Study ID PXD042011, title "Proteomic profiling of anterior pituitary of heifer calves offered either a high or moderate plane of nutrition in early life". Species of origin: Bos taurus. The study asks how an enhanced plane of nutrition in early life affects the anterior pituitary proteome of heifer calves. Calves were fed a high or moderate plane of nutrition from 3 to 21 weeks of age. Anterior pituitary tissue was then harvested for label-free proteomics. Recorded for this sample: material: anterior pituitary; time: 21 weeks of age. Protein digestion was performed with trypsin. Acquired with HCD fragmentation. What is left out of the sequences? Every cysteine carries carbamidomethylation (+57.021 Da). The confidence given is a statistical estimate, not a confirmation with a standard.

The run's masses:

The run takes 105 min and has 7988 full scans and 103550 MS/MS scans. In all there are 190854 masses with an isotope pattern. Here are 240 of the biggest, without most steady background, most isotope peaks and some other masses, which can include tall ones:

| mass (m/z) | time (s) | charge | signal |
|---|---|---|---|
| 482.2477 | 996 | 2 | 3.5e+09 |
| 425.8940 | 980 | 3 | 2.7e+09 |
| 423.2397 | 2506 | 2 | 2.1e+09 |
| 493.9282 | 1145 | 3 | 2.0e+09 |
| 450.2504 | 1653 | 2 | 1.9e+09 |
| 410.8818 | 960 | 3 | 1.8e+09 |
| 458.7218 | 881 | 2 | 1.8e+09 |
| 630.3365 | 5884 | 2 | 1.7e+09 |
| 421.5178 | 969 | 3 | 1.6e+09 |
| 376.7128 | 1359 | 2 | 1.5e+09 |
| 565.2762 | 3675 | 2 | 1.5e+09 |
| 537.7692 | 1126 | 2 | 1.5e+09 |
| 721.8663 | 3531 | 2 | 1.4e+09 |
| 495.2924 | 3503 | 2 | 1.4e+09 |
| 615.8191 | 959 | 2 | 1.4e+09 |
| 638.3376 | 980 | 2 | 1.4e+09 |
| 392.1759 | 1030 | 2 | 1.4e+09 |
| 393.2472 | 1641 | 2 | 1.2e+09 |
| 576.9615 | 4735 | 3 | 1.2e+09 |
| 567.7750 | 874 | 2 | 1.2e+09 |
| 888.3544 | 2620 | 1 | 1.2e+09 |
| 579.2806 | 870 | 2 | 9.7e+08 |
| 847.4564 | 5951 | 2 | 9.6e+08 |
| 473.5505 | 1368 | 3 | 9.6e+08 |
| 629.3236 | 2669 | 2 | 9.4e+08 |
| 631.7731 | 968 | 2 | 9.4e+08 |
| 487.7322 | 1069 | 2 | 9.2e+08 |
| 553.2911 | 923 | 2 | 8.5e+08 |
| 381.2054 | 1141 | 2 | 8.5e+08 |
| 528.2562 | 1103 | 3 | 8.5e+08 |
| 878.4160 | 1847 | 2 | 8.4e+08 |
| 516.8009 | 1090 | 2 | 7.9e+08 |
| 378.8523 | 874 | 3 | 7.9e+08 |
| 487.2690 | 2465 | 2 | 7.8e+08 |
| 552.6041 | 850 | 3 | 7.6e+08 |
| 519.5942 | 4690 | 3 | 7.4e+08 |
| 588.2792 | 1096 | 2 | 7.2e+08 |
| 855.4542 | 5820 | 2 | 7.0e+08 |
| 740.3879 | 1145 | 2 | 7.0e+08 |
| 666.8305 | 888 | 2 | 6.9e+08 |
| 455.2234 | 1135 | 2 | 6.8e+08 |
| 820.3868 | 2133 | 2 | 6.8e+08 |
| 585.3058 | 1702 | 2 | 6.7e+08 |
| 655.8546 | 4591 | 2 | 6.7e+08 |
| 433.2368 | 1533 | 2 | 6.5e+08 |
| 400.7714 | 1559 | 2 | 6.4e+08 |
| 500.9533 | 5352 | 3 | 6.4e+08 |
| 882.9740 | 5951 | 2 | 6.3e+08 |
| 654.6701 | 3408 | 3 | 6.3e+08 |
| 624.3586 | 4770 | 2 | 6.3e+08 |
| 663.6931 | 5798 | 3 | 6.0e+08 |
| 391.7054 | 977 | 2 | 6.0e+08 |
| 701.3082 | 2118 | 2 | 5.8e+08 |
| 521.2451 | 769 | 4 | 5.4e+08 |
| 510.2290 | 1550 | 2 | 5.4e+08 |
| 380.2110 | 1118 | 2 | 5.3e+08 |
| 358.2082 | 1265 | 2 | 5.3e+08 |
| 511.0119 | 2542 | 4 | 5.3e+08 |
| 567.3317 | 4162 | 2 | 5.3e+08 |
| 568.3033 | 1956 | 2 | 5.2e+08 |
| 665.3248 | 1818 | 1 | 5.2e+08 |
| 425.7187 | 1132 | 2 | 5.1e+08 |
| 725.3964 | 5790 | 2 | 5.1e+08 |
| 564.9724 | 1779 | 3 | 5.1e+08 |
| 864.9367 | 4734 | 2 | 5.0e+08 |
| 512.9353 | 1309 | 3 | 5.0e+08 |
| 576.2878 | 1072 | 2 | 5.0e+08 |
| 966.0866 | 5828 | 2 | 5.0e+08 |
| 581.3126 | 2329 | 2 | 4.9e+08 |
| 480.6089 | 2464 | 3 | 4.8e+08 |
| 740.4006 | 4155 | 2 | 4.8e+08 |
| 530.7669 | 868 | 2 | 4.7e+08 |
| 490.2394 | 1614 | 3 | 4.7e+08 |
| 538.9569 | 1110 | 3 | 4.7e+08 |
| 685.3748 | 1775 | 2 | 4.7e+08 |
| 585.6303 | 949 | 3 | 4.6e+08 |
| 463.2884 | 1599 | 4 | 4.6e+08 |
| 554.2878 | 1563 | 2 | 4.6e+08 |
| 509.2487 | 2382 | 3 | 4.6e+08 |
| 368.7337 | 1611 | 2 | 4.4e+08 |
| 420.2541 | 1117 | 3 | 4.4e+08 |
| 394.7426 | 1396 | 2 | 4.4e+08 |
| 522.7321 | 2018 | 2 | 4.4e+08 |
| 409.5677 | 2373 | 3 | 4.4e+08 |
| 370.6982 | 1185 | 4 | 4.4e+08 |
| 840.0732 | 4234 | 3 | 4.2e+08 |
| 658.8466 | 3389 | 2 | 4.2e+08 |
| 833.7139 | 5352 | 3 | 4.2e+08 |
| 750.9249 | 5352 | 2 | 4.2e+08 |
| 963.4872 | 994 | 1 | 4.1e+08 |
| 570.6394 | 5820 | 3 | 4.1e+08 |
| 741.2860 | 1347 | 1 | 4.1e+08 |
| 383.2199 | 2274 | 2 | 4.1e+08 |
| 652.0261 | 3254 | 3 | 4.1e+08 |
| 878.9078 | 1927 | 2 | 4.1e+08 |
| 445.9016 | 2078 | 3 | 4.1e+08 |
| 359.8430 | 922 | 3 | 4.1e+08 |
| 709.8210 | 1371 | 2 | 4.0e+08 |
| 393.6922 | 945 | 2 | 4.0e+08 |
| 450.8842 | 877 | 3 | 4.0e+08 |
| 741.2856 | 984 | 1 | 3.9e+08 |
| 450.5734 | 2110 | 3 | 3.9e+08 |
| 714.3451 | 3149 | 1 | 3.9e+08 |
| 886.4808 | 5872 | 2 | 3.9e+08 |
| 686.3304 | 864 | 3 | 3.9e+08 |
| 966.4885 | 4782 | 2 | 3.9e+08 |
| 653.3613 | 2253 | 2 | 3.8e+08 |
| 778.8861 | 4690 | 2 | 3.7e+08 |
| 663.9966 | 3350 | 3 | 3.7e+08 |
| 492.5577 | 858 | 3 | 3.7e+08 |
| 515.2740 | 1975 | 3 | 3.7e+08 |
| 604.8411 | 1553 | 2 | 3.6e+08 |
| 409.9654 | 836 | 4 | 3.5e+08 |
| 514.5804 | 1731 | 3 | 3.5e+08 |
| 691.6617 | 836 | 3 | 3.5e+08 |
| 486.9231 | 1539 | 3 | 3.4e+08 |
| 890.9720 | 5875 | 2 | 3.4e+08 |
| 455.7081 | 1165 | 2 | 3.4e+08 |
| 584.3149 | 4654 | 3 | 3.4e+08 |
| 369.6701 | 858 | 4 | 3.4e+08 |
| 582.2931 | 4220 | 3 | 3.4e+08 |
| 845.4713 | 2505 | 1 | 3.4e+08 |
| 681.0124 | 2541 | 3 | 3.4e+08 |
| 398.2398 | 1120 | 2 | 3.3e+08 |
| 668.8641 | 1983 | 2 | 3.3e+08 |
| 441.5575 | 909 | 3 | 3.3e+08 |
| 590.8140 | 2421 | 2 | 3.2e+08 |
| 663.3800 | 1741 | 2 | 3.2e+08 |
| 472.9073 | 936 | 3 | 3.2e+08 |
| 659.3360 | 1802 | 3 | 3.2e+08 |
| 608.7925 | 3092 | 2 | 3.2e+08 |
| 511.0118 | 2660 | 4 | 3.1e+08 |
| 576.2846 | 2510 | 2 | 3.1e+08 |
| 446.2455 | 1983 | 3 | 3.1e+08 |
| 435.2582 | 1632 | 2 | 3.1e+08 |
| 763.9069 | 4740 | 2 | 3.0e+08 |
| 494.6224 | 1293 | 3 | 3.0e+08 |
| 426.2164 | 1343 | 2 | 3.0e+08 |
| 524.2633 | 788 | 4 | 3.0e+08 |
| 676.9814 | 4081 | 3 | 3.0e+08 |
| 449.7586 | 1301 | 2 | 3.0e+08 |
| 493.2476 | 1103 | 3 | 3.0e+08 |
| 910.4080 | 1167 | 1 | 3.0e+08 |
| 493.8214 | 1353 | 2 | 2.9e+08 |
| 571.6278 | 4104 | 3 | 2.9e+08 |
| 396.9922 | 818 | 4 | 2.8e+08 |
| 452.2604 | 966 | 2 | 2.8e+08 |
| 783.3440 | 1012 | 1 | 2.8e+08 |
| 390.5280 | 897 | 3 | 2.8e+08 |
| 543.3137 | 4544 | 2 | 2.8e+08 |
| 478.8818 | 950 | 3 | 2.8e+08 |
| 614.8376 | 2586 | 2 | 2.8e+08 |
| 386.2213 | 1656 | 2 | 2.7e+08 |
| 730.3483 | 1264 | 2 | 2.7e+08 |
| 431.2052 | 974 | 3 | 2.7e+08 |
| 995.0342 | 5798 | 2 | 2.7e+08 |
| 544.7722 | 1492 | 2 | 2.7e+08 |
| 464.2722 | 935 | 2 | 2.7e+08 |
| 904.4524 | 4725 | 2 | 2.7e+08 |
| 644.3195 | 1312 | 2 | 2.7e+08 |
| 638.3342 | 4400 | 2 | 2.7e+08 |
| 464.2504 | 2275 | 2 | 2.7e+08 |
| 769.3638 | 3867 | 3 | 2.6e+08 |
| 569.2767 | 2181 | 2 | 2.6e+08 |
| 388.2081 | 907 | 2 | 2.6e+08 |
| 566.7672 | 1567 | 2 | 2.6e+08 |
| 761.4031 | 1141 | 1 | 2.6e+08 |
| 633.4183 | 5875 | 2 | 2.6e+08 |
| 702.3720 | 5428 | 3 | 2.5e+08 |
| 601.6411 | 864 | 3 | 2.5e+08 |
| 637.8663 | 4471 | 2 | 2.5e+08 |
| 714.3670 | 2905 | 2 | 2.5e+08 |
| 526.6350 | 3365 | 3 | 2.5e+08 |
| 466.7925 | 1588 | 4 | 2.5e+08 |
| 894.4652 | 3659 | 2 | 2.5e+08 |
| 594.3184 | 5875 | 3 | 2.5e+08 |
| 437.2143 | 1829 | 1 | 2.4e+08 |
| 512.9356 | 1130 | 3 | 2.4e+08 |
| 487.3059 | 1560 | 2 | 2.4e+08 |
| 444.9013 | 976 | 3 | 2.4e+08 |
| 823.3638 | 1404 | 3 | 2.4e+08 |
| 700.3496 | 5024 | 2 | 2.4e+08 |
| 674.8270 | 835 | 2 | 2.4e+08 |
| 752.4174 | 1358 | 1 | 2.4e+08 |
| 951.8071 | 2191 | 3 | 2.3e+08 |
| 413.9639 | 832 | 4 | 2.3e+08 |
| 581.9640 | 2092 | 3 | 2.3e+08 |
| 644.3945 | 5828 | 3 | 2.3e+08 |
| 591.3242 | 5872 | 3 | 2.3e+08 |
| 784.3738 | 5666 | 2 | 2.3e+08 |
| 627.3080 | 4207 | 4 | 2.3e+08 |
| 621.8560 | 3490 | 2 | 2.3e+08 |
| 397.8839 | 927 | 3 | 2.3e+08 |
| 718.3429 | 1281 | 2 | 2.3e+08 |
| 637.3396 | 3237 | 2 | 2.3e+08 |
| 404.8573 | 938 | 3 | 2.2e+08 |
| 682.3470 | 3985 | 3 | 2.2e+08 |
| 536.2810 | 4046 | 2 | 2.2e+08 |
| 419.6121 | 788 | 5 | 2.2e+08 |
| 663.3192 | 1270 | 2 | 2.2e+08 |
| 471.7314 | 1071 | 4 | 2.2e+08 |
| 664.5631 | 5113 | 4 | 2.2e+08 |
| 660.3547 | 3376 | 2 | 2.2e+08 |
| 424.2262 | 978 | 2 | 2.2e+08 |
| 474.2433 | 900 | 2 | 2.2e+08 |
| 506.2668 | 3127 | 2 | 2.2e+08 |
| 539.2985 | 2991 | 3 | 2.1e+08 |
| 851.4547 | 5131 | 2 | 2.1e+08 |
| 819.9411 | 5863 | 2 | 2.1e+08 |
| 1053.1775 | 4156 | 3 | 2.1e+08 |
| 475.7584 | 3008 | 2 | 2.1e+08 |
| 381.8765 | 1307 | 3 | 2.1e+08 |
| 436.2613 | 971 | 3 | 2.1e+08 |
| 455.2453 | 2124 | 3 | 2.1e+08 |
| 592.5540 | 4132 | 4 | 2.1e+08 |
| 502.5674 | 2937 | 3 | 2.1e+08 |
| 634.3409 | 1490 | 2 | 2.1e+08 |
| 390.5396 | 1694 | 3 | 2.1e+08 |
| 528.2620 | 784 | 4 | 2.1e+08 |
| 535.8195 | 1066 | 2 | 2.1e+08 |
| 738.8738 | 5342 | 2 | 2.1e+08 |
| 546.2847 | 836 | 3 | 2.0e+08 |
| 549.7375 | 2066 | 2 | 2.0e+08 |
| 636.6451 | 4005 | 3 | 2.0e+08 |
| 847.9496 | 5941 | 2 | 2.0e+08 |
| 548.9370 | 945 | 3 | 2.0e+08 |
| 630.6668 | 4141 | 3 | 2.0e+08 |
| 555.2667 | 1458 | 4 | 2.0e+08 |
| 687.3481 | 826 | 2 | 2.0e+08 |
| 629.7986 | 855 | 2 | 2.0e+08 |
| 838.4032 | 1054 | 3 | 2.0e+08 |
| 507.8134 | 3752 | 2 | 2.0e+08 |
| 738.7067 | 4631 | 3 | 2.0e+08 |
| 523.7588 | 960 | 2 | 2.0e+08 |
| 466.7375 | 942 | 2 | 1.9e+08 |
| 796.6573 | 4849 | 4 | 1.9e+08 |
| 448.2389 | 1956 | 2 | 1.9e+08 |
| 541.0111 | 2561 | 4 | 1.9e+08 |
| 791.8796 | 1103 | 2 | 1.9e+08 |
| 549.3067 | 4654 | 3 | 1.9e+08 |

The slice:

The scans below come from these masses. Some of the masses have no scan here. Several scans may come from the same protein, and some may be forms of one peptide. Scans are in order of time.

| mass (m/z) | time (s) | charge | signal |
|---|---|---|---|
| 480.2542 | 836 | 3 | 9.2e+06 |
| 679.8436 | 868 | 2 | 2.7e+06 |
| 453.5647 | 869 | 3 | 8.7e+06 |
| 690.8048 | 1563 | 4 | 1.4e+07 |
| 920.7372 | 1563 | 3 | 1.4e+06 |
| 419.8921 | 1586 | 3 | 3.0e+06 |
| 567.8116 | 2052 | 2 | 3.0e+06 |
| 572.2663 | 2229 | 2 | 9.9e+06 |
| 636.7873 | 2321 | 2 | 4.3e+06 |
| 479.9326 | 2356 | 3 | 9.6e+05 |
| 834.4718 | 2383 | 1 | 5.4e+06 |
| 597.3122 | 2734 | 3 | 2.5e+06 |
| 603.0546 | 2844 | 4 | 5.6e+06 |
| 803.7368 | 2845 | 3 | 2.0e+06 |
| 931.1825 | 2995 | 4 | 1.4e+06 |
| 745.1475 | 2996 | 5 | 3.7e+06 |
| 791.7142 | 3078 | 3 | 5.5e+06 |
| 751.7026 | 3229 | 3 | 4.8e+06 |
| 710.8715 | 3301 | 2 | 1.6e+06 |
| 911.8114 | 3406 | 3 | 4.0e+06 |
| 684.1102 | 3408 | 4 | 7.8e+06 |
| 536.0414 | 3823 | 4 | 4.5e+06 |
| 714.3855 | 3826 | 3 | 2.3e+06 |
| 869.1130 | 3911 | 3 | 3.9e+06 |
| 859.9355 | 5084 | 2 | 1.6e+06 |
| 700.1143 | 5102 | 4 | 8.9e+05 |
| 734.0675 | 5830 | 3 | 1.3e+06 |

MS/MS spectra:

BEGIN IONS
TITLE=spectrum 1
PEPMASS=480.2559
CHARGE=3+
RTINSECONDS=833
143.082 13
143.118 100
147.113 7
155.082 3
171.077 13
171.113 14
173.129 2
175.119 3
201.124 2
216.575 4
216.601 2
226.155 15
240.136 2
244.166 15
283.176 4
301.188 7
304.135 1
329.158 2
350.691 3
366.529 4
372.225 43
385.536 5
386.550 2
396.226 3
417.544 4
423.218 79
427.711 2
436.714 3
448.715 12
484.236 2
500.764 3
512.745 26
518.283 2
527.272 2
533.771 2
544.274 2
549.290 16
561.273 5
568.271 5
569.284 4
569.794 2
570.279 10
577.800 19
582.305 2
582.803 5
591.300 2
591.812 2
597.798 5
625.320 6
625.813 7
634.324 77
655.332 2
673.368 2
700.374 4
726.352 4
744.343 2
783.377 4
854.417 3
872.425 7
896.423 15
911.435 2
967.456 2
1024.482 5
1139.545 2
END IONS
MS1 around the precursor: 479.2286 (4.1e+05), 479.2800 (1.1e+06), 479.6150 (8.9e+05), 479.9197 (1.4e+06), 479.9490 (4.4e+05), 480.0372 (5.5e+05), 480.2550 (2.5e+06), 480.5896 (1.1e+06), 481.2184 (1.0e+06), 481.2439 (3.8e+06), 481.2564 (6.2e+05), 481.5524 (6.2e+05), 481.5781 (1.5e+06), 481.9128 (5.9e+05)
Matched peaks:
147.113  y1
240.136  b3-H2O
518.283  y9-H2O++
527.272  y9++
568.271  b6-H2O
582.305  y10-H2O++
582.803  y10-NH3++
591.300  y10++
First choice: GSLQEAGKYETKK
P(correct): 0.90
Protein: Monocarboxylate transporter 1 (SLC16A1, Q3MHW6)

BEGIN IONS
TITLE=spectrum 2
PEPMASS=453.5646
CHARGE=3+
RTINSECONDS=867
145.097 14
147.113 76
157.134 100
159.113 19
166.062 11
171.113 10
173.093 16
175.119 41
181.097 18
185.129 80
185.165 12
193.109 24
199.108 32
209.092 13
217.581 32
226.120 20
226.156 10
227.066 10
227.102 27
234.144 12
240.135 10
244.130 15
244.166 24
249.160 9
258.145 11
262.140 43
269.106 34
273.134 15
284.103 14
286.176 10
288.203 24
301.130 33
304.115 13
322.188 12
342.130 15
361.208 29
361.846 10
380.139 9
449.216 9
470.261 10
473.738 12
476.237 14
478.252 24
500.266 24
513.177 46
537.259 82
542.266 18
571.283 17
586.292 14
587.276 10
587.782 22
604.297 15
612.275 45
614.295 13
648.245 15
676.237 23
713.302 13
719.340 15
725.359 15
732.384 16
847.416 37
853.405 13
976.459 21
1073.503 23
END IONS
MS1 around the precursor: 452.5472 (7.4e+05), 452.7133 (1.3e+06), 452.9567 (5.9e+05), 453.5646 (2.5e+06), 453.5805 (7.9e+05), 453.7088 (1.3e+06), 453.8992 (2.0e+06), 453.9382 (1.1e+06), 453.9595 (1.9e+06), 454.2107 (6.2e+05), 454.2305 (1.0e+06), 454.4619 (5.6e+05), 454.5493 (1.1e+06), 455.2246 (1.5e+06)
Matched peaks:
145.097  AT-CO internal
147.113  y1
157.134  a2
171.113  TP-CO internal
173.093  AT internal
181.097  TP-H2O internal
185.129  b2
199.108  TP internal
209.092  PE-H2O internal
227.102  PE internal
244.130  y2-H2O
262.140  y2
286.176  b3
342.130  PED internal
361.208  y3
476.237  y4
537.259  y9++
587.782  y10++
604.297  y5
614.295  y11-H2O++
732.384  y6
847.416  y7
976.459  y8
1073.503  y9
First choice: LATPEDKQDVDK
P(correct): 0.99
Protein: Septin-5 (SEPTIN5, Q0VC68)

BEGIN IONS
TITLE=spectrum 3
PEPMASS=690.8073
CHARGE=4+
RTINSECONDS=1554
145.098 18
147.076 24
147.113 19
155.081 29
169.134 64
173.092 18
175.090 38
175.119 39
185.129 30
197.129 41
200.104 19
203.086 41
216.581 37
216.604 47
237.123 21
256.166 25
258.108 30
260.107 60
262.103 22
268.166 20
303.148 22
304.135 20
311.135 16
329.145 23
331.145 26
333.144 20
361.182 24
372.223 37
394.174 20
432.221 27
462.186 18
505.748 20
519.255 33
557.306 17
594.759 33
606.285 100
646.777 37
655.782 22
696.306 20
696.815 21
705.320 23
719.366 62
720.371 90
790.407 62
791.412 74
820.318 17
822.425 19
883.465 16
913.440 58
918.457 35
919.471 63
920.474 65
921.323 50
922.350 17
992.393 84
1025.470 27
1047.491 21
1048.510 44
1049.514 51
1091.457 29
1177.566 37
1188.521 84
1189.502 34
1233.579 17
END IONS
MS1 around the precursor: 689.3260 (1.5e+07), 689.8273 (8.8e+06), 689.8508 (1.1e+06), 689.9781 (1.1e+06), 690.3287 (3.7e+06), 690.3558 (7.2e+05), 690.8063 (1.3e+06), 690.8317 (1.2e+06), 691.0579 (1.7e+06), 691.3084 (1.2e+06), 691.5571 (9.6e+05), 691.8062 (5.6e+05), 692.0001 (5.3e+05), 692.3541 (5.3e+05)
Matched peaks:
147.113  y1
169.134  a2
197.129  b2
394.174  y3
594.759  y10++
696.306  b13-H2O++
705.320  b13++
820.318  y6
992.393  y8
1091.457  y9
1188.521  y10
First choice: VPGCAHHADSLYTYPVATECHCSK
P(correct): 0.90
Protein: Follitropin subunit beta (FSHB, P04837)
Likely interfering peptide: MAGAEQALSSAGER (2+), giving y1 175.119, b2 203.086, b3 260.107, b4 331.145, y3 361.182, y4 432.221, y5 519.255, y6 606.285, y7 719.366, y8 790.407

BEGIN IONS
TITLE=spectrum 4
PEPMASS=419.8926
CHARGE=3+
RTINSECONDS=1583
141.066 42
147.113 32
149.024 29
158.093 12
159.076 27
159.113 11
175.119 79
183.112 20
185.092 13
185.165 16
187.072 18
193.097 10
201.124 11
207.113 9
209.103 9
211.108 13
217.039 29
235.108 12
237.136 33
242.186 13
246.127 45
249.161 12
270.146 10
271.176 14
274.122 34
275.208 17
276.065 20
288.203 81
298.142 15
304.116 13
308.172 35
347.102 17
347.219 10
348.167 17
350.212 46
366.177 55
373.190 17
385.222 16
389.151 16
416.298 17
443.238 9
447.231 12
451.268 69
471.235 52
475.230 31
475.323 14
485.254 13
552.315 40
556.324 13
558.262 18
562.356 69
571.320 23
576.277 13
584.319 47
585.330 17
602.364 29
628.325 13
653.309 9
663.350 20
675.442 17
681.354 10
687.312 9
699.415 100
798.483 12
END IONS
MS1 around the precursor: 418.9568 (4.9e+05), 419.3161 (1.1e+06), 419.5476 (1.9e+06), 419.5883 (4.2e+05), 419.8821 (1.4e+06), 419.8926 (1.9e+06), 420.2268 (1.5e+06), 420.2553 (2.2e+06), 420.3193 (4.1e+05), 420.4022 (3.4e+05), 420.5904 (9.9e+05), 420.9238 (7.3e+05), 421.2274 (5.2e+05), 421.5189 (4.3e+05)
Matched peaks:
147.113  y1
159.076  a2
187.072  b2
347.102  b3
350.212  y6++
416.298  y3
585.330  y5-NH3
602.364  y5
699.415  y6
798.483  y7
First choice: ADCLVPGEIRK
P(correct): 0.99
Protein: Septin-5 (SEPTIN5, Q0VC68)
Likely interfering peptide: VHAYIISSLKK (3+), giving b2 237.136, y2 275.208, b3 308.172, b4 471.235, y4 475.323, y5 562.356, b5 584.319, y6 675.442

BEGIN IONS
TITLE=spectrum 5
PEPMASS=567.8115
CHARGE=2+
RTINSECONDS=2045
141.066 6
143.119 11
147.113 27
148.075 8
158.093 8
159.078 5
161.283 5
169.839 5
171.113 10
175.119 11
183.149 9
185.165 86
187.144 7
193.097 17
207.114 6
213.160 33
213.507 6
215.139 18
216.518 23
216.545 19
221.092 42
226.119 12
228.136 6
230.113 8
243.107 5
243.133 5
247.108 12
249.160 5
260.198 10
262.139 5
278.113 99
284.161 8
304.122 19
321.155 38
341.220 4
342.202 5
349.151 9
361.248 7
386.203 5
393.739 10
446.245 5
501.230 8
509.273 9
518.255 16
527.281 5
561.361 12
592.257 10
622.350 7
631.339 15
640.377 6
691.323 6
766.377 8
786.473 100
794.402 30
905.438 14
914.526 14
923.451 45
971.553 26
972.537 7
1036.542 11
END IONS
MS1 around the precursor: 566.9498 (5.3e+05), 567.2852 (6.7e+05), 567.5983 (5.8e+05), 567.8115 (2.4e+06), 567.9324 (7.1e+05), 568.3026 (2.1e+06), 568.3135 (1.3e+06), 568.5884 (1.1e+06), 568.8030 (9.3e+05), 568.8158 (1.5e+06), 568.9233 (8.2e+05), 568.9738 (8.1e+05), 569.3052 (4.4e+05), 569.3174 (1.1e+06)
Matched peaks:
147.113  y1
193.097  a2
221.092  b2
226.119  GAP internal
260.198  y2
278.113  b3
321.155  a4
349.151  b4
361.248  y3
393.739  y7++
527.281  PQSLT internal
561.361  y5
786.473  y7
914.526  y9
971.553  y10
First choice: YGGAPQSLTLK
P(correct): 0.99
Protein: AP-2 complex subunit alpha (AP2A1, A0A3Q1LVF9)
Likely interfering peptide: VLEYLNQEK (2+), giving b2 213.160, b3 342.202, y4 518.255, y5 631.339, y6 794.402, y7 923.451

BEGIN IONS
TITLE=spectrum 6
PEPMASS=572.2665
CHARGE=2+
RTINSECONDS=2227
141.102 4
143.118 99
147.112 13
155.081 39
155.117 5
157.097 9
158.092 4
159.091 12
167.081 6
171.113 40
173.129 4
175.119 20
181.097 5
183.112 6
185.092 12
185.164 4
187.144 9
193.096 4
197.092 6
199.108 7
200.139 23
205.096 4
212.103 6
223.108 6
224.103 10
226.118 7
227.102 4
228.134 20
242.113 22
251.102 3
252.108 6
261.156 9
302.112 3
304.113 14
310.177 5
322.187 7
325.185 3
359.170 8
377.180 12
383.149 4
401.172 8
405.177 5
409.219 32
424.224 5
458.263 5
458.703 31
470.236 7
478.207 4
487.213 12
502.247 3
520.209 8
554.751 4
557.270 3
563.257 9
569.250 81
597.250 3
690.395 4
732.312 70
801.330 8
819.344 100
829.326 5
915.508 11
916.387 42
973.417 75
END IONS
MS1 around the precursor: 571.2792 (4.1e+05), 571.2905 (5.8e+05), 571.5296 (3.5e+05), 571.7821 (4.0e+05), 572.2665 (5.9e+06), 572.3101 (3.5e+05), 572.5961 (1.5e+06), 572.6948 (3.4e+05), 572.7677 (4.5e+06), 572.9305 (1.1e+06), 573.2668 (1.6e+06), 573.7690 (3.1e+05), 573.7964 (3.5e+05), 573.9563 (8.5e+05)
Matched peaks:
143.118  a2
155.081  GP internal
157.097  PS-CO internal
158.092  y1-NH3
167.081  PS-H2O internal
171.113  b2
175.119  y1
185.092  PS internal
200.139  a3
223.108  SY-CO internal
224.103  GPS-H2O internal
228.134  b3
242.113  GPS internal
251.102  SY internal
322.187  y2
325.185  b4
401.172  y6-H2O++
405.177  GPSY internal
409.219  y3
458.703  y7++
478.207  y8-H2O++
487.213  y8++
557.270  b6-H2O
563.257  parent-H2O++
569.250  y4
732.312  y5
801.330  y6-H2O
819.344  y6
973.417  y8
First choice: GLGPSYCSFR
P(correct): 0.99
Protein: Follitropin subunit beta (FSHB, P04837)

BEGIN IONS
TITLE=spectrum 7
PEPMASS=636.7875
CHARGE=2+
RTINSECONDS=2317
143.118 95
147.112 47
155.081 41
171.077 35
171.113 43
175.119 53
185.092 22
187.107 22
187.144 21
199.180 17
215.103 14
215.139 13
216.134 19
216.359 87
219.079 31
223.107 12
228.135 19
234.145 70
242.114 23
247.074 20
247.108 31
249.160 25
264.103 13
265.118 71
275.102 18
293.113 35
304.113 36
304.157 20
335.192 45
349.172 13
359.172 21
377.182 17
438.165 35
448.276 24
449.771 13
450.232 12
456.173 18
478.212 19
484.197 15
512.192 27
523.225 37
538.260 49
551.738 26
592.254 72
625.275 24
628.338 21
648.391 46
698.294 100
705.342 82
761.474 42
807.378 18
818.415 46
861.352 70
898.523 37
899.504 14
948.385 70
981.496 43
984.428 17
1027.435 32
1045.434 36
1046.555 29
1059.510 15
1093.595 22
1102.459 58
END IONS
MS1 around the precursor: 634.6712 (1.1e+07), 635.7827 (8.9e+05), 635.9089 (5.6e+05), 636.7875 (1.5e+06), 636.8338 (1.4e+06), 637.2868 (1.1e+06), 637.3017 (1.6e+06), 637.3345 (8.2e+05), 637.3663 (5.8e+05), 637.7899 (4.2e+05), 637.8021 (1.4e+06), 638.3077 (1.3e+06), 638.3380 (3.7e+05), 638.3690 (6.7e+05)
Against scan 6, this peptide measures about 129.04 Da heavier. The peaks in common include scan 6's b2 and b3. Moved by the same mass: that scan's y1 to 304.157 (y2 here), y3 to 538.260 (y4 here), y4 to 698.294 (y5 here), y5 to 861.352 (y6 here), y6 to 948.385 (y7 here).
Matched peaks:
143.118  a2
171.113  b2
228.135  b3
242.114  GPS internal
304.157  y2
523.225  y8++
538.260  y4
551.738  y9++
698.294  y5
861.352  y6
948.385  y7
1027.435  y8-H2O
1045.434  y8
1102.459  y9
First choice: GLGPSYCSFRE
P(correct): 0.99
Protein: Follitropin subunit beta (FSHB, P04837)

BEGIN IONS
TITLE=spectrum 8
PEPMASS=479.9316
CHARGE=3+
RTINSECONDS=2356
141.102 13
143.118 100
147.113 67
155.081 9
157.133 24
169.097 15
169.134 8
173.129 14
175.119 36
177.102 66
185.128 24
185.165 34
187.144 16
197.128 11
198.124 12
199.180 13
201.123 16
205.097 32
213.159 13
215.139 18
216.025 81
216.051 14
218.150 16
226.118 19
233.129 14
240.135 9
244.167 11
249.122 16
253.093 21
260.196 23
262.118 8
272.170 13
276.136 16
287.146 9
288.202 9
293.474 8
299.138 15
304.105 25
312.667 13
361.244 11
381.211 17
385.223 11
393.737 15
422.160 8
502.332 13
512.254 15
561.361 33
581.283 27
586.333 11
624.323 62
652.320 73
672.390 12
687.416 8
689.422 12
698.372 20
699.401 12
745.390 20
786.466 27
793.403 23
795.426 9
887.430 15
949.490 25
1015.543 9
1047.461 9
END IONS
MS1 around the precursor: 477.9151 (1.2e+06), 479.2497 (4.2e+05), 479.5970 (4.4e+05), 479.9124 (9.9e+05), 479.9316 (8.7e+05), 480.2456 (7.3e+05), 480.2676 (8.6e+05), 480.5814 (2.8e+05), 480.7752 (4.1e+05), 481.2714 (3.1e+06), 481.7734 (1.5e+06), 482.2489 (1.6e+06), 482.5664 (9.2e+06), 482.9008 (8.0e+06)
Relative to scan 5, the neutral mass is about 303.16 Da heavier. Recurring here: scan 5's y1, y2, y3, y5, y7 and y7++. Shifted by that mass: that scan's b3 to 581.283 (b5 here), b4 to 652.320 (b6 here).
Matched peaks:
147.113  y1
226.118  GAP internal
260.196  y2
361.244  y3
385.223  y7-NH3++
393.737  y7++
561.361  y5
581.283  b5
624.323  a6
652.320  b6
672.390  y6-NH3
689.422  y6
786.466  y7
First choice: FRYGGAPQSLTLK
P(correct): 0.99
Protein: AP-2 complex subunit alpha (AP2A1, A0A3Q1LVF9)

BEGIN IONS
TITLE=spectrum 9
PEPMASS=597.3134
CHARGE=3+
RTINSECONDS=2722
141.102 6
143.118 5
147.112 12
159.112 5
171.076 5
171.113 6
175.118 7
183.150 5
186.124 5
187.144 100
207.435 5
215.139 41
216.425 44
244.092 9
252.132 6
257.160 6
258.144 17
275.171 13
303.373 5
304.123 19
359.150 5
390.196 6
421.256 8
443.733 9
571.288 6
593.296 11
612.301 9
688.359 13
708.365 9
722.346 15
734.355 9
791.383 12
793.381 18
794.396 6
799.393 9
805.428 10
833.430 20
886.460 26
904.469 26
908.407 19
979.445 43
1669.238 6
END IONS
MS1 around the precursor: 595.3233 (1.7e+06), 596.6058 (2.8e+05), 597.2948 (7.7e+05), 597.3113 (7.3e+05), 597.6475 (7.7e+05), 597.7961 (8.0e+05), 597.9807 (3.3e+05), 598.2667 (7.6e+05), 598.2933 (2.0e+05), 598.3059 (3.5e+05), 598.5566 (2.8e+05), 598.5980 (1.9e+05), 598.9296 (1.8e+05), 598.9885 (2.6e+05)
Matched peaks:
147.112  y1
257.160  y2-H2O
258.144  y2-NH3
275.171  y2
390.196  y3
443.733  y8++
688.359  y6
734.355  b5
805.428  a6
833.430  b6
886.460  y8
904.469  b7
First choice: IWRDYVAPTANLDQK
P(correct): 0.99
Protein: Staphylococcal nuclease domain-containing protein 1 (SND1, Q863B3)

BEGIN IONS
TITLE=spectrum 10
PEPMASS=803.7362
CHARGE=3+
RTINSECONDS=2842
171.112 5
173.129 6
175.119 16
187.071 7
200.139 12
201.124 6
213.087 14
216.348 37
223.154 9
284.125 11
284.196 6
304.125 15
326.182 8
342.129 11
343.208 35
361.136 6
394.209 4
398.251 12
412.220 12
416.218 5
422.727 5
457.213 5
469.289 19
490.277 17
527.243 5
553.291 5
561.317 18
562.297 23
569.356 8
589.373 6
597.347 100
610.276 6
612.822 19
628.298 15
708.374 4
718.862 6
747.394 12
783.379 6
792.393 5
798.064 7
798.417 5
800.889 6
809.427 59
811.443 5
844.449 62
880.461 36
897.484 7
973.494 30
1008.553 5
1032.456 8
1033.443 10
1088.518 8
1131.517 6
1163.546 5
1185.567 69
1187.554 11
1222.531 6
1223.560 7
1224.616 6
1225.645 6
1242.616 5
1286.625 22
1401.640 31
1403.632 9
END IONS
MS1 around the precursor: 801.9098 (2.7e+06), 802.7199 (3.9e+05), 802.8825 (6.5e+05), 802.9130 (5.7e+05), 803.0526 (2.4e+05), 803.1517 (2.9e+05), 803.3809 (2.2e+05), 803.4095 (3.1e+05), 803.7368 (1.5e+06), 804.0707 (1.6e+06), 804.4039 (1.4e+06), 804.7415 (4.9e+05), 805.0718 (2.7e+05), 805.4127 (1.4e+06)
Matched peaks:
171.112  AV internal
175.119  y1
187.071  DA internal
200.139  AK internal
213.087  PD internal
284.125  PDA internal
326.182  y3-NH3
342.129  PDE internal
343.208  y3
398.251  b4
412.220  PDAK internal
422.727  y7++
469.289  b5
490.277  y4
527.243  PDAKD internal
553.291  b11-H2O++
561.317  y5
562.297  b11++
569.356  a6
597.347  b6
612.822  b12++
628.298  PDAKDT internal
718.862  b14++
747.394  y6
783.379  b15++
792.393  b8-NH3
798.064  parent-NH3+++
800.889  y14++
809.427  b8
844.449  y7
880.461  b9
973.494  y8
1008.553  b10
1088.518  y9
1185.567  y10
1224.616  b12
1286.625  y11
1401.640  y12
First choice: RAAVAQPDAKDTPDEPWAFPAR
P(correct): 0.99
Protein: Staphylococcal nuclease domain-containing protein 1 (SND1, Q863B3)

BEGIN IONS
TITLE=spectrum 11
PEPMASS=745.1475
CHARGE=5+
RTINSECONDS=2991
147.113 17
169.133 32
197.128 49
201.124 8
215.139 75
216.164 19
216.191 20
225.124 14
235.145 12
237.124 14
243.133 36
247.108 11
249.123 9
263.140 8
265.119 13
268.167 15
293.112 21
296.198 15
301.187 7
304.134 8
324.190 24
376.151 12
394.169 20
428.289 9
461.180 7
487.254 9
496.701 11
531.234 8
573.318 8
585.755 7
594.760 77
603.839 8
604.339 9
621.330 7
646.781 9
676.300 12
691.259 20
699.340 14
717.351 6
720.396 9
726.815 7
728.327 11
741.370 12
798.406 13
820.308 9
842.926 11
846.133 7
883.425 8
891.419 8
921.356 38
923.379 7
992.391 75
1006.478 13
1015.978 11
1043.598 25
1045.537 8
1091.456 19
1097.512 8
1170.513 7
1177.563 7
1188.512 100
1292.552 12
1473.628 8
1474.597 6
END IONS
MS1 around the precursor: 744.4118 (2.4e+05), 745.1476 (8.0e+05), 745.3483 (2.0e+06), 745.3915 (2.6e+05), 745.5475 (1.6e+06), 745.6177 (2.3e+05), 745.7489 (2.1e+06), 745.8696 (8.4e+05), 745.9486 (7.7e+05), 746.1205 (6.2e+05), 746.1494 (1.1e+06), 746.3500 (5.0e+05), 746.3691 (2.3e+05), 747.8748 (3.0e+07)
Against scan 3, the neutral mass is about 961.50 Da heavier. The peaks in common include scan 3's y1, y6, y8, y9, y10 and y10++.
Matched peaks:
147.113  y1
169.133  VP-CO internal
197.128  VP internal
201.124  TV internal
215.139  a2
225.124  b2-H2O
235.145  VY-CO internal
237.124  YT-CO internal
243.133  b2
247.108  YT-H2O internal
263.140  VY internal
265.119  YT internal
268.167  PVA internal
293.112  YE internal
324.190  b3-H2O
428.289  TVKV internal
461.180  y7++
487.254  b4-H2O
496.701  y8++
531.234  y4
585.755  y10-H2O++
594.760  y10++
691.259  y5
717.351  b6-H2O
726.815  y12++
820.308  y6
921.356  y7
992.391  y8
1091.456  y9
1177.563  b21-NH3++
1188.512  y10
First choice: ELVYETVKVPGCAHHADSLYTYPVATECHCSK
P(correct): 0.90
Protein: Follitropin subunit beta (FSHB, P04837)

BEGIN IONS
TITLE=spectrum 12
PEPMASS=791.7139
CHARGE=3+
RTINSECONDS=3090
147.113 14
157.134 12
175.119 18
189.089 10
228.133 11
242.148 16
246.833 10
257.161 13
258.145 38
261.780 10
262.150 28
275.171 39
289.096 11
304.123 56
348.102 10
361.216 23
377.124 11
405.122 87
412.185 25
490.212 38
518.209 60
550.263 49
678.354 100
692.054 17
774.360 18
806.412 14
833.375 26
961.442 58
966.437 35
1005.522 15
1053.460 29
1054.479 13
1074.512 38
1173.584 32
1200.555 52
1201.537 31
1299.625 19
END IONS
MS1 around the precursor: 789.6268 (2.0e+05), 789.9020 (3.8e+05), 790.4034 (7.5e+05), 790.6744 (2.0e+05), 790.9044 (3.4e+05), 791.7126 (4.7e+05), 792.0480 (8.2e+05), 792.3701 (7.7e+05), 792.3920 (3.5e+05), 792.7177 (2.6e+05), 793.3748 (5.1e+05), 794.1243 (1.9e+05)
Matched peaks:
175.119  y1
242.148  QI internal
262.150  y2
289.096  CQ internal
361.216  y3
550.263  b4
678.354  y6
806.412  y7
833.375  b7
961.442  b8
966.437  y8
1053.460  y9
1074.512  b9
1173.584  b10
1200.555  y10
1299.625  y11
First choice: RTYEPGEQIVFSCQPGYVSR
P(correct): 0.99
Protein: Beta-2-glycoprotein 1 (APOH, P17690)

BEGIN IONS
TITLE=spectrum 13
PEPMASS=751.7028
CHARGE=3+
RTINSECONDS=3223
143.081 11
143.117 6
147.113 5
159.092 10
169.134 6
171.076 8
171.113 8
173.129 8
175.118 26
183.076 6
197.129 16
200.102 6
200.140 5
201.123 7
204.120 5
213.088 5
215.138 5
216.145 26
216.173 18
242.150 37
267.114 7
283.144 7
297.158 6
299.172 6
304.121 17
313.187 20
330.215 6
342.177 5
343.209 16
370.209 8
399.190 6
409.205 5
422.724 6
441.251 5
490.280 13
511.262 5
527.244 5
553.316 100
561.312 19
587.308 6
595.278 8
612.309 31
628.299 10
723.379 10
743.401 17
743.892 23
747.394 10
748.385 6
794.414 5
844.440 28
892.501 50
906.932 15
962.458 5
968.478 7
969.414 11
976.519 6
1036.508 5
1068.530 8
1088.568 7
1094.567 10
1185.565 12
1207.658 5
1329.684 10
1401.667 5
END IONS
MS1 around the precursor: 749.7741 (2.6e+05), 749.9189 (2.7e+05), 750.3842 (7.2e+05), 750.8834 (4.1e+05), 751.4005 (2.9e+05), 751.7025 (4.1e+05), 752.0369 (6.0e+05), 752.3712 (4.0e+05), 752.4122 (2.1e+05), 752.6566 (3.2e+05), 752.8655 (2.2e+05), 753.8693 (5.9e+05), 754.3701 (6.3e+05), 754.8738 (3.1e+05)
Compared with scan 10, the neutral mass is about 156.10 Da lighter. Recurring here: that scan's y1, y3, y4, y5, y6, y7, y7++ and y10. Moved by the same mass: scan 10's b4 to 242.150 (b3 here), b5 to 313.187 (b4 here), b6 to 441.251 (b5 here), b12 to 1068.530 (b11 here).
Matched peaks:
143.081  b2
159.092  immonium W
175.118  y1
242.150  b3
299.172  VAQ internal
313.187  b4
343.209  y3
370.209  AVAQ internal
422.724  y7++
441.251  b5
490.280  y4
527.244  PDAKD internal
561.312  y5
747.394  y6
844.440  y7
906.932  y16++
962.458  y17-NH3++
1068.530  b11
1185.565  y10
First choice: AAVAQPDAKDTPDEPWAFPAR
P(correct): 0.99
Protein: Staphylococcal nuclease domain-containing protein 1 (SND1, Q863B3)

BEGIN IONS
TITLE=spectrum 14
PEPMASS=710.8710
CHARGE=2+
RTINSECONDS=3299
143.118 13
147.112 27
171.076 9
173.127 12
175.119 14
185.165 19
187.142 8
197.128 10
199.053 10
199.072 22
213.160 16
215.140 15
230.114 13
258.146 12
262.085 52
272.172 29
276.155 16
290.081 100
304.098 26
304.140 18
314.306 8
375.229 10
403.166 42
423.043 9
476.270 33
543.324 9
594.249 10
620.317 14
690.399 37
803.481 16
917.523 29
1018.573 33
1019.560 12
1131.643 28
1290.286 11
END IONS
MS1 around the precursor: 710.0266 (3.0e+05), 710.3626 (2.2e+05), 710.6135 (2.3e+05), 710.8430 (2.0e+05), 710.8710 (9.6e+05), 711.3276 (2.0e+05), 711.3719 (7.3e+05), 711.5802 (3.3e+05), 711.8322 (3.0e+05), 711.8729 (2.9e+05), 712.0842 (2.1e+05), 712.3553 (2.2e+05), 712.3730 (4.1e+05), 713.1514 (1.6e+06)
Matched peaks:
147.112  y1
187.142  LT-CO internal
197.128  LT-H2O internal
215.140  LT internal
258.146  y2-H2O
262.085  a2
276.155  y2
290.081  b2
375.229  y3
403.166  b3
476.270  y4
690.399  y6
803.481  y7
917.523  y8
1018.573  y9
1131.643  y10
First choice: CELTNITITVEK
P(correct): 0.99
Protein: Follitropin subunit beta (FSHB, P04837)

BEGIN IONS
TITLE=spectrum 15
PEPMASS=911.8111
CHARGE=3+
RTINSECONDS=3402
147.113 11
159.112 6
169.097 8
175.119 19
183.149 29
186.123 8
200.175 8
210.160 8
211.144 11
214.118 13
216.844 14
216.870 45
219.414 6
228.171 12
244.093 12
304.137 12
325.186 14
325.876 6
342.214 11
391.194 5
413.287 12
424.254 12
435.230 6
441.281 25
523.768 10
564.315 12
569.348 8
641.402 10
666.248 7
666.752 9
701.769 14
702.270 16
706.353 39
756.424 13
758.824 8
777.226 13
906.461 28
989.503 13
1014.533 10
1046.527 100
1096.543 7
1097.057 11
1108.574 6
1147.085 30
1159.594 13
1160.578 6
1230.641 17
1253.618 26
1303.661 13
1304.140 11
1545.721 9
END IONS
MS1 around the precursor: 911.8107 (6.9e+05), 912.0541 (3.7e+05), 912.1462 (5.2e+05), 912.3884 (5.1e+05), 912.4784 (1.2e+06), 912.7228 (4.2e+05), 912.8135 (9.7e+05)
Matched peaks:
175.119  y1
200.175  a2
210.160  b2-H2O
211.144  b2-NH3
228.171  b2
325.186  b3-NH3
342.214  b3
391.194  y3
413.287  a4
424.254  b4-NH3
441.281  b4
641.402  b6
706.353  y6
756.424  b7
906.461  y8
989.503  y18++
1014.533  b19++
1096.543  y20++
1147.085  y21++
1253.618  y23++
First choice: KVNVTVDYIRPASPATDTVPAFSER
P(correct): 0.90
Protein: Staphylococcal nuclease domain-containing protein 1 (SND1, Q863B3)

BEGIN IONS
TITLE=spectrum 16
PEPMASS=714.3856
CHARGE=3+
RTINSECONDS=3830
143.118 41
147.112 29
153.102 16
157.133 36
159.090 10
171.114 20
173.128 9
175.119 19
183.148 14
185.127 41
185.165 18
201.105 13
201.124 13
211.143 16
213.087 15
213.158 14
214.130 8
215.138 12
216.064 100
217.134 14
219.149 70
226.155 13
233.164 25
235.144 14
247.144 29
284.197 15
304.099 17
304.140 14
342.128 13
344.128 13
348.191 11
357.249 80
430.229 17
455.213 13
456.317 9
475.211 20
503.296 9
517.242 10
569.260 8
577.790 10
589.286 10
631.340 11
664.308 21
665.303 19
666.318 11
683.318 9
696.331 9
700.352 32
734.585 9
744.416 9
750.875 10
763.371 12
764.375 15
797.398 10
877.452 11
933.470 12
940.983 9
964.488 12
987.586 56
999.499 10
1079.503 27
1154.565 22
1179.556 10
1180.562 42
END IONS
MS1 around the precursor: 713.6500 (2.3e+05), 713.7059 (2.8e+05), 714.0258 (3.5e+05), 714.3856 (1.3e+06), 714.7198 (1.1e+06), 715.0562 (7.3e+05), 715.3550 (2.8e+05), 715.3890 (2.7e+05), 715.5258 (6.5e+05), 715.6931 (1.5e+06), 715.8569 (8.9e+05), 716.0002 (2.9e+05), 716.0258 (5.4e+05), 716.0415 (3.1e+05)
Matched peaks:
147.112  y1
214.130  b2
342.128  PDE internal
357.249  y3
455.213  PDEL internal
456.317  y4
475.211  b4
577.790  b10++
631.340  PFSTVV internal
683.318  b6-NH3
700.352  b6
797.398  b7
987.586  y9
1154.565  b10
First choice: GRTCPKPDELPFSTVVPLK
P(correct): 0.90
Protein: Beta-2-glycoprotein 1 (APOH, P17690)

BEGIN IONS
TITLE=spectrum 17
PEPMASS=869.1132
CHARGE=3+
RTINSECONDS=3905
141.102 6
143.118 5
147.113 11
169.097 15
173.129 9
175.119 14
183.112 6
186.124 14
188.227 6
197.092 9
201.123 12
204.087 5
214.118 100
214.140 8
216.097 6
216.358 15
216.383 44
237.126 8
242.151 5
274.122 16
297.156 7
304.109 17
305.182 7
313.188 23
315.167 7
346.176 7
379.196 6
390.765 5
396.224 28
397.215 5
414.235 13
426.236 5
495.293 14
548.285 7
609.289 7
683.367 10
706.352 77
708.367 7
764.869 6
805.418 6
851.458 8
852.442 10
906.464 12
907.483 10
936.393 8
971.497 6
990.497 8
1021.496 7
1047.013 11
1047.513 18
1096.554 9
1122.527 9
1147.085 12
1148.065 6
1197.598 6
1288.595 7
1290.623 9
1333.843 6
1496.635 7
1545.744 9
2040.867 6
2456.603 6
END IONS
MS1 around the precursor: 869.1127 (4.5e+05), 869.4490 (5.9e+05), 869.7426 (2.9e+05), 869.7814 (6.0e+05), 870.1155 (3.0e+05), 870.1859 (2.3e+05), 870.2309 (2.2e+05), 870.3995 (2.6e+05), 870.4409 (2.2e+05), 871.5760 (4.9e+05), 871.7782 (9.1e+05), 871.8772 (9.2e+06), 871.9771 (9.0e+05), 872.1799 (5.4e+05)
Compared with scan 15, this peptide measures about 128.09 Da lighter. The peaks in common include that scan's y1, y6, y8, y20++ and y21++. Moved by the same mass: that scan's b3 to 214.118 (b2 here), b4 to 313.188 (b3 here).
Matched peaks:
141.102  PA-CO internal
169.097  PA internal
173.129  VT-CO internal
175.119  y1
183.112  VT-H2O internal
186.124  a2
197.092  b2-NH3
201.123  VT internal
214.118  b2
297.156  NVT-H2O internal
313.188  b3
315.167  NVT internal
396.224  b4-H2O
397.215  b4-NH3
414.235  b4
495.293  b5-H2O
548.285  DYIR internal
609.289  y5
706.352  y6
764.869  y15-NH3++
805.418  y7
906.464  y8
990.497  b19-NH3++
1021.496  y9
1047.013  y19++
1047.513  y19++ isotope
1096.554  y20++
1122.527  y10
1147.085  y21++
1290.623  y12
1545.744  y15
First choice: VNVTVDYIRPASPATDTVPAFSER
P(correct): 0.99
Protein: Staphylococcal nuclease domain-containing protein 1 (SND1, Q863B3)

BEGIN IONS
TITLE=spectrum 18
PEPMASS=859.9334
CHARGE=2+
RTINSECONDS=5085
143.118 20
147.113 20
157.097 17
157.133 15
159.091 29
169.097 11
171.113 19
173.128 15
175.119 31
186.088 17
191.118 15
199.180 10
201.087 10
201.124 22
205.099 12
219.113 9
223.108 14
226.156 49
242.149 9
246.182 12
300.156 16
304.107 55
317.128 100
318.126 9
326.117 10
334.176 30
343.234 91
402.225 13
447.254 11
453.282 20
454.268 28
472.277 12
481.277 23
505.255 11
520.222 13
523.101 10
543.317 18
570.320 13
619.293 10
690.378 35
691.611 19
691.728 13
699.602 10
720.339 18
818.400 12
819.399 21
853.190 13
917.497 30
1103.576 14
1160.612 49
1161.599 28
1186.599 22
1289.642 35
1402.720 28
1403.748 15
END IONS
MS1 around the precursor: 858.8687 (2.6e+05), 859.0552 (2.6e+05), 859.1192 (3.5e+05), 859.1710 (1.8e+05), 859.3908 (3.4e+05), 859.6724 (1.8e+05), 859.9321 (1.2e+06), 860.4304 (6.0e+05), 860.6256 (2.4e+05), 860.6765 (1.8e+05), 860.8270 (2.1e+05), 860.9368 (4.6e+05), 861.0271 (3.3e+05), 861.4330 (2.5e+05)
Matched peaks:
159.091  immonium W
246.182  y2
300.156  LEG internal
317.128  b3
343.234  y3
454.268  y4-H2O
472.277  y4
543.317  y5
690.378  y6
917.497  y8
1103.576  y9
1160.612  y10
1289.642  y11
1402.720  y12
First choice: MGQLEGWQVFAEPKV
P(correct): 0.99
Protein: NADH dehydrogenase [ubiquinone] 1 alpha subcomplex subunit 11 (NDUFA11, Q8HXG6)

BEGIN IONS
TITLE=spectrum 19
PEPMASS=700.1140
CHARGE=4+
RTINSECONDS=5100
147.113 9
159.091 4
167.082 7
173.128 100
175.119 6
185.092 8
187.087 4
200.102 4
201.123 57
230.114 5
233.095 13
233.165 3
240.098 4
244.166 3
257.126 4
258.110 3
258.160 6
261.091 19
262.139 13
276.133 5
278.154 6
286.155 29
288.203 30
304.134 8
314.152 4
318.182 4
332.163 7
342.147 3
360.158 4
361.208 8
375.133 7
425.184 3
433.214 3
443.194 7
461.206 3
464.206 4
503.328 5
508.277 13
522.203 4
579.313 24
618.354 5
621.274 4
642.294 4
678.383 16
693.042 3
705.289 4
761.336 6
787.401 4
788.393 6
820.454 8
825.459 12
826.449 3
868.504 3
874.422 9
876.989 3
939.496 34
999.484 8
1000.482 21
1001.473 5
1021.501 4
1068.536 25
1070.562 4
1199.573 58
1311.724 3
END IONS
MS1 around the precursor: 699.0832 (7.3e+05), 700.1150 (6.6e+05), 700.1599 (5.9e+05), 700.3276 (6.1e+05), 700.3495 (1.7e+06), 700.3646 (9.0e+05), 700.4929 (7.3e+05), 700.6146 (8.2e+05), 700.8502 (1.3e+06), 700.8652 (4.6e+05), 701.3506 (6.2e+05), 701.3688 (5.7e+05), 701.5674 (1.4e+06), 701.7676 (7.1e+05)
Matched peaks:
147.113  y1
233.095  a2
261.091  b2
332.163  a3
342.147  b3-H2O
360.158  b3
433.214  a4
443.194  b4-H2O
461.206  b4
503.328  y4
618.354  y5
642.294  b6-H2O
820.454  y14++
868.504  y7
876.989  y15++
1070.562  y9
1311.724  y11
First choice: EMVTQAQQEITVQQLMAHLDSIRK
P(correct): 0.90
Protein: Coiled-coil domain containing 90B (CCDC90B, A0AAA9TGQ0)
Likely interfering peptide: TVMENFVAFVDK (2+), giving b2 201.123, y2 262.139, y3 361.208, y4 508.277, y5 579.313, y6 678.383, y8 939.496, y9 1068.536, y10 1199.573

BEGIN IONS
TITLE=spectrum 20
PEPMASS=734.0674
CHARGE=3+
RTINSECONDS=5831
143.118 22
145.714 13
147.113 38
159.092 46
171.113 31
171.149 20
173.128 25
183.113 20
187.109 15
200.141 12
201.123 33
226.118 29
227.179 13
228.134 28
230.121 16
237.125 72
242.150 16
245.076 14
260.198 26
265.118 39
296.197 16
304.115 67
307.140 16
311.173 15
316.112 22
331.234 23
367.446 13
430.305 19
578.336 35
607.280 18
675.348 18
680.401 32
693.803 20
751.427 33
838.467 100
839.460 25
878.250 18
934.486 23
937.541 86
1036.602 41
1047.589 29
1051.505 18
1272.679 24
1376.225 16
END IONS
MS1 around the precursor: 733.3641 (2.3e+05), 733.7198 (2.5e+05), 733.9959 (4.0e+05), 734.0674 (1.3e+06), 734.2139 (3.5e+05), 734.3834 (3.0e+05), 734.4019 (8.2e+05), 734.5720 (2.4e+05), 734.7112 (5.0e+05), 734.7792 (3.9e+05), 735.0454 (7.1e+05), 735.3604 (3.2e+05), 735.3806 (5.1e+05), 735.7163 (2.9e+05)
Matched peaks:
143.118  IG-CO internal
147.113  y1
171.113  IG internal
173.128  SI-CO internal
183.113  SI-H2O internal
187.109  VS internal
201.123  SI internal
228.134  IGG internal
237.125  a2
242.150  AGL internal
260.198  y2
265.118  b2
331.234  y3
430.305  y4
607.280  b6-H2O
680.401  y6
751.427  y7
838.467  y8
937.541  y9
1036.602  y10
1051.505  b12
First choice: TYATTSIGGAAGLVVSAYSVALK
P(correct): 0.99
Protein: NADH dehydrogenase [ubiquinone] 1 alpha subcomplex subunit 11 (NDUFA11, Q8HXG6)

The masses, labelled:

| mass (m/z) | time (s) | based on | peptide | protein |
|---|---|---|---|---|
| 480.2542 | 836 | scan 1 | GSLQEAGKYETKK | SLC16A1 |
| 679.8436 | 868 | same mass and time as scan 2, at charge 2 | LATPEDKQDVDK | SEPTIN5 |
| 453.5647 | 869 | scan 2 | LATPEDKQDVDK | SEPTIN5 |
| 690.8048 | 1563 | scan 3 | VPGCAHHADSLYTYPVATECHCSK | FSHB |
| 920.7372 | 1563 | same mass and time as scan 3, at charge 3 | VPGCAHHADSLYTYPVATECHCSK | FSHB |
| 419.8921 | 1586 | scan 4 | ADCLVPGEIRK | SEPTIN5 |
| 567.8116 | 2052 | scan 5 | YGGAPQSLTLK | AP2A1 |
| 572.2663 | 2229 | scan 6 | GLGPSYCSFR | FSHB |
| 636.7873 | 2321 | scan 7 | GLGPSYCSFRE | FSHB |
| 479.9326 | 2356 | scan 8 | FRYGGAPQSLTLK | AP2A1 |
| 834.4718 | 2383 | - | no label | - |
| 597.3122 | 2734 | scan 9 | IWRDYVAPTANLDQK | SND1 |
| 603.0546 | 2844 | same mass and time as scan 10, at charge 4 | RAAVAQPDAKDTPDEPWAFPAR | SND1 |
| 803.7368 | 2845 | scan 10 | RAAVAQPDAKDTPDEPWAFPAR | SND1 |
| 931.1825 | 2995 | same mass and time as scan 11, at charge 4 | ELVYETVKVPGCAHHADSLYTYPVATECHCSK | FSHB |
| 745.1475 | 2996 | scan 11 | ELVYETVKVPGCAHHADSLYTYPVATECHCSK | FSHB |
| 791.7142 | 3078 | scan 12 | RTYEPGEQIVFSCQPGYVSR | APOH |
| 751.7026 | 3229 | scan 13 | AAVAQPDAKDTPDEPWAFPAR | SND1 |
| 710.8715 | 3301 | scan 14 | CELTNITITVEK | FSHB |
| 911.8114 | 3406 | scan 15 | KVNVTVDYIRPASPATDTVPAFSER | SND1 |
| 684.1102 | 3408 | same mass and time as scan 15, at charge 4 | KVNVTVDYIRPASPATDTVPAFSER | SND1 |
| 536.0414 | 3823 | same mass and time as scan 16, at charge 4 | GRTCPKPDELPFSTVVPLK | APOH |
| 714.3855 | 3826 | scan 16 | GRTCPKPDELPFSTVVPLK | APOH |
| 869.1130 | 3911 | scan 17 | VNVTVDYIRPASPATDTVPAFSER | SND1 |
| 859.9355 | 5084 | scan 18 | MGQLEGWQVFAEPKV | NDUFA11 |
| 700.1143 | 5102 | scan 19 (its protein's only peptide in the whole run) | EMVTQAQQEITVQQLMAHLDSIRK | CCDC90B (rests on one peptide) |
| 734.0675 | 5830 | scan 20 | TYATTSIGGAAGLVVSAYSVALK | NDUFA11 |

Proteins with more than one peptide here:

- Scans 2 and 4: 2 peptides of Septin-5 (SEPTIN5, Q0VC68). These scans cover residues 11-22 and 191-201 of its 369 residues.
- Scans 3, 6, 7, 11 and 14: 5 peptides of Follitropin subunit beta (FSHB, P04837). These scans cover residues 21-32, 73-104 and 116-126 of its 129 residues.
- Scans 5 and 8: 2 peptides of AP-2 complex subunit alpha (AP2A1, A0A3Q1LVF9). These scans cover residues 836-848 of its 969 residues.
- Scans 9, 10, 13, 15 and 17: 5 peptides of Staphylococcal nuclease domain-containing protein 1 (SND1, Q863B3). These scans cover residues 62-83, 325-339 and 414-438 of its 910 residues.
- Scans 12 and 16: 2 peptides of Beta-2-glycoprotein 1 (APOH, P17690). These scans cover residues 20-58 of its 345 residues.
- Scans 18 and 20: 2 peptides of NADH dehydrogenase [ubiquinone] 1 alpha subcomplex subunit 11 (NDUFA11, Q8HXG6). These scans cover residues 22-44 and 127-141 of its 141 residues.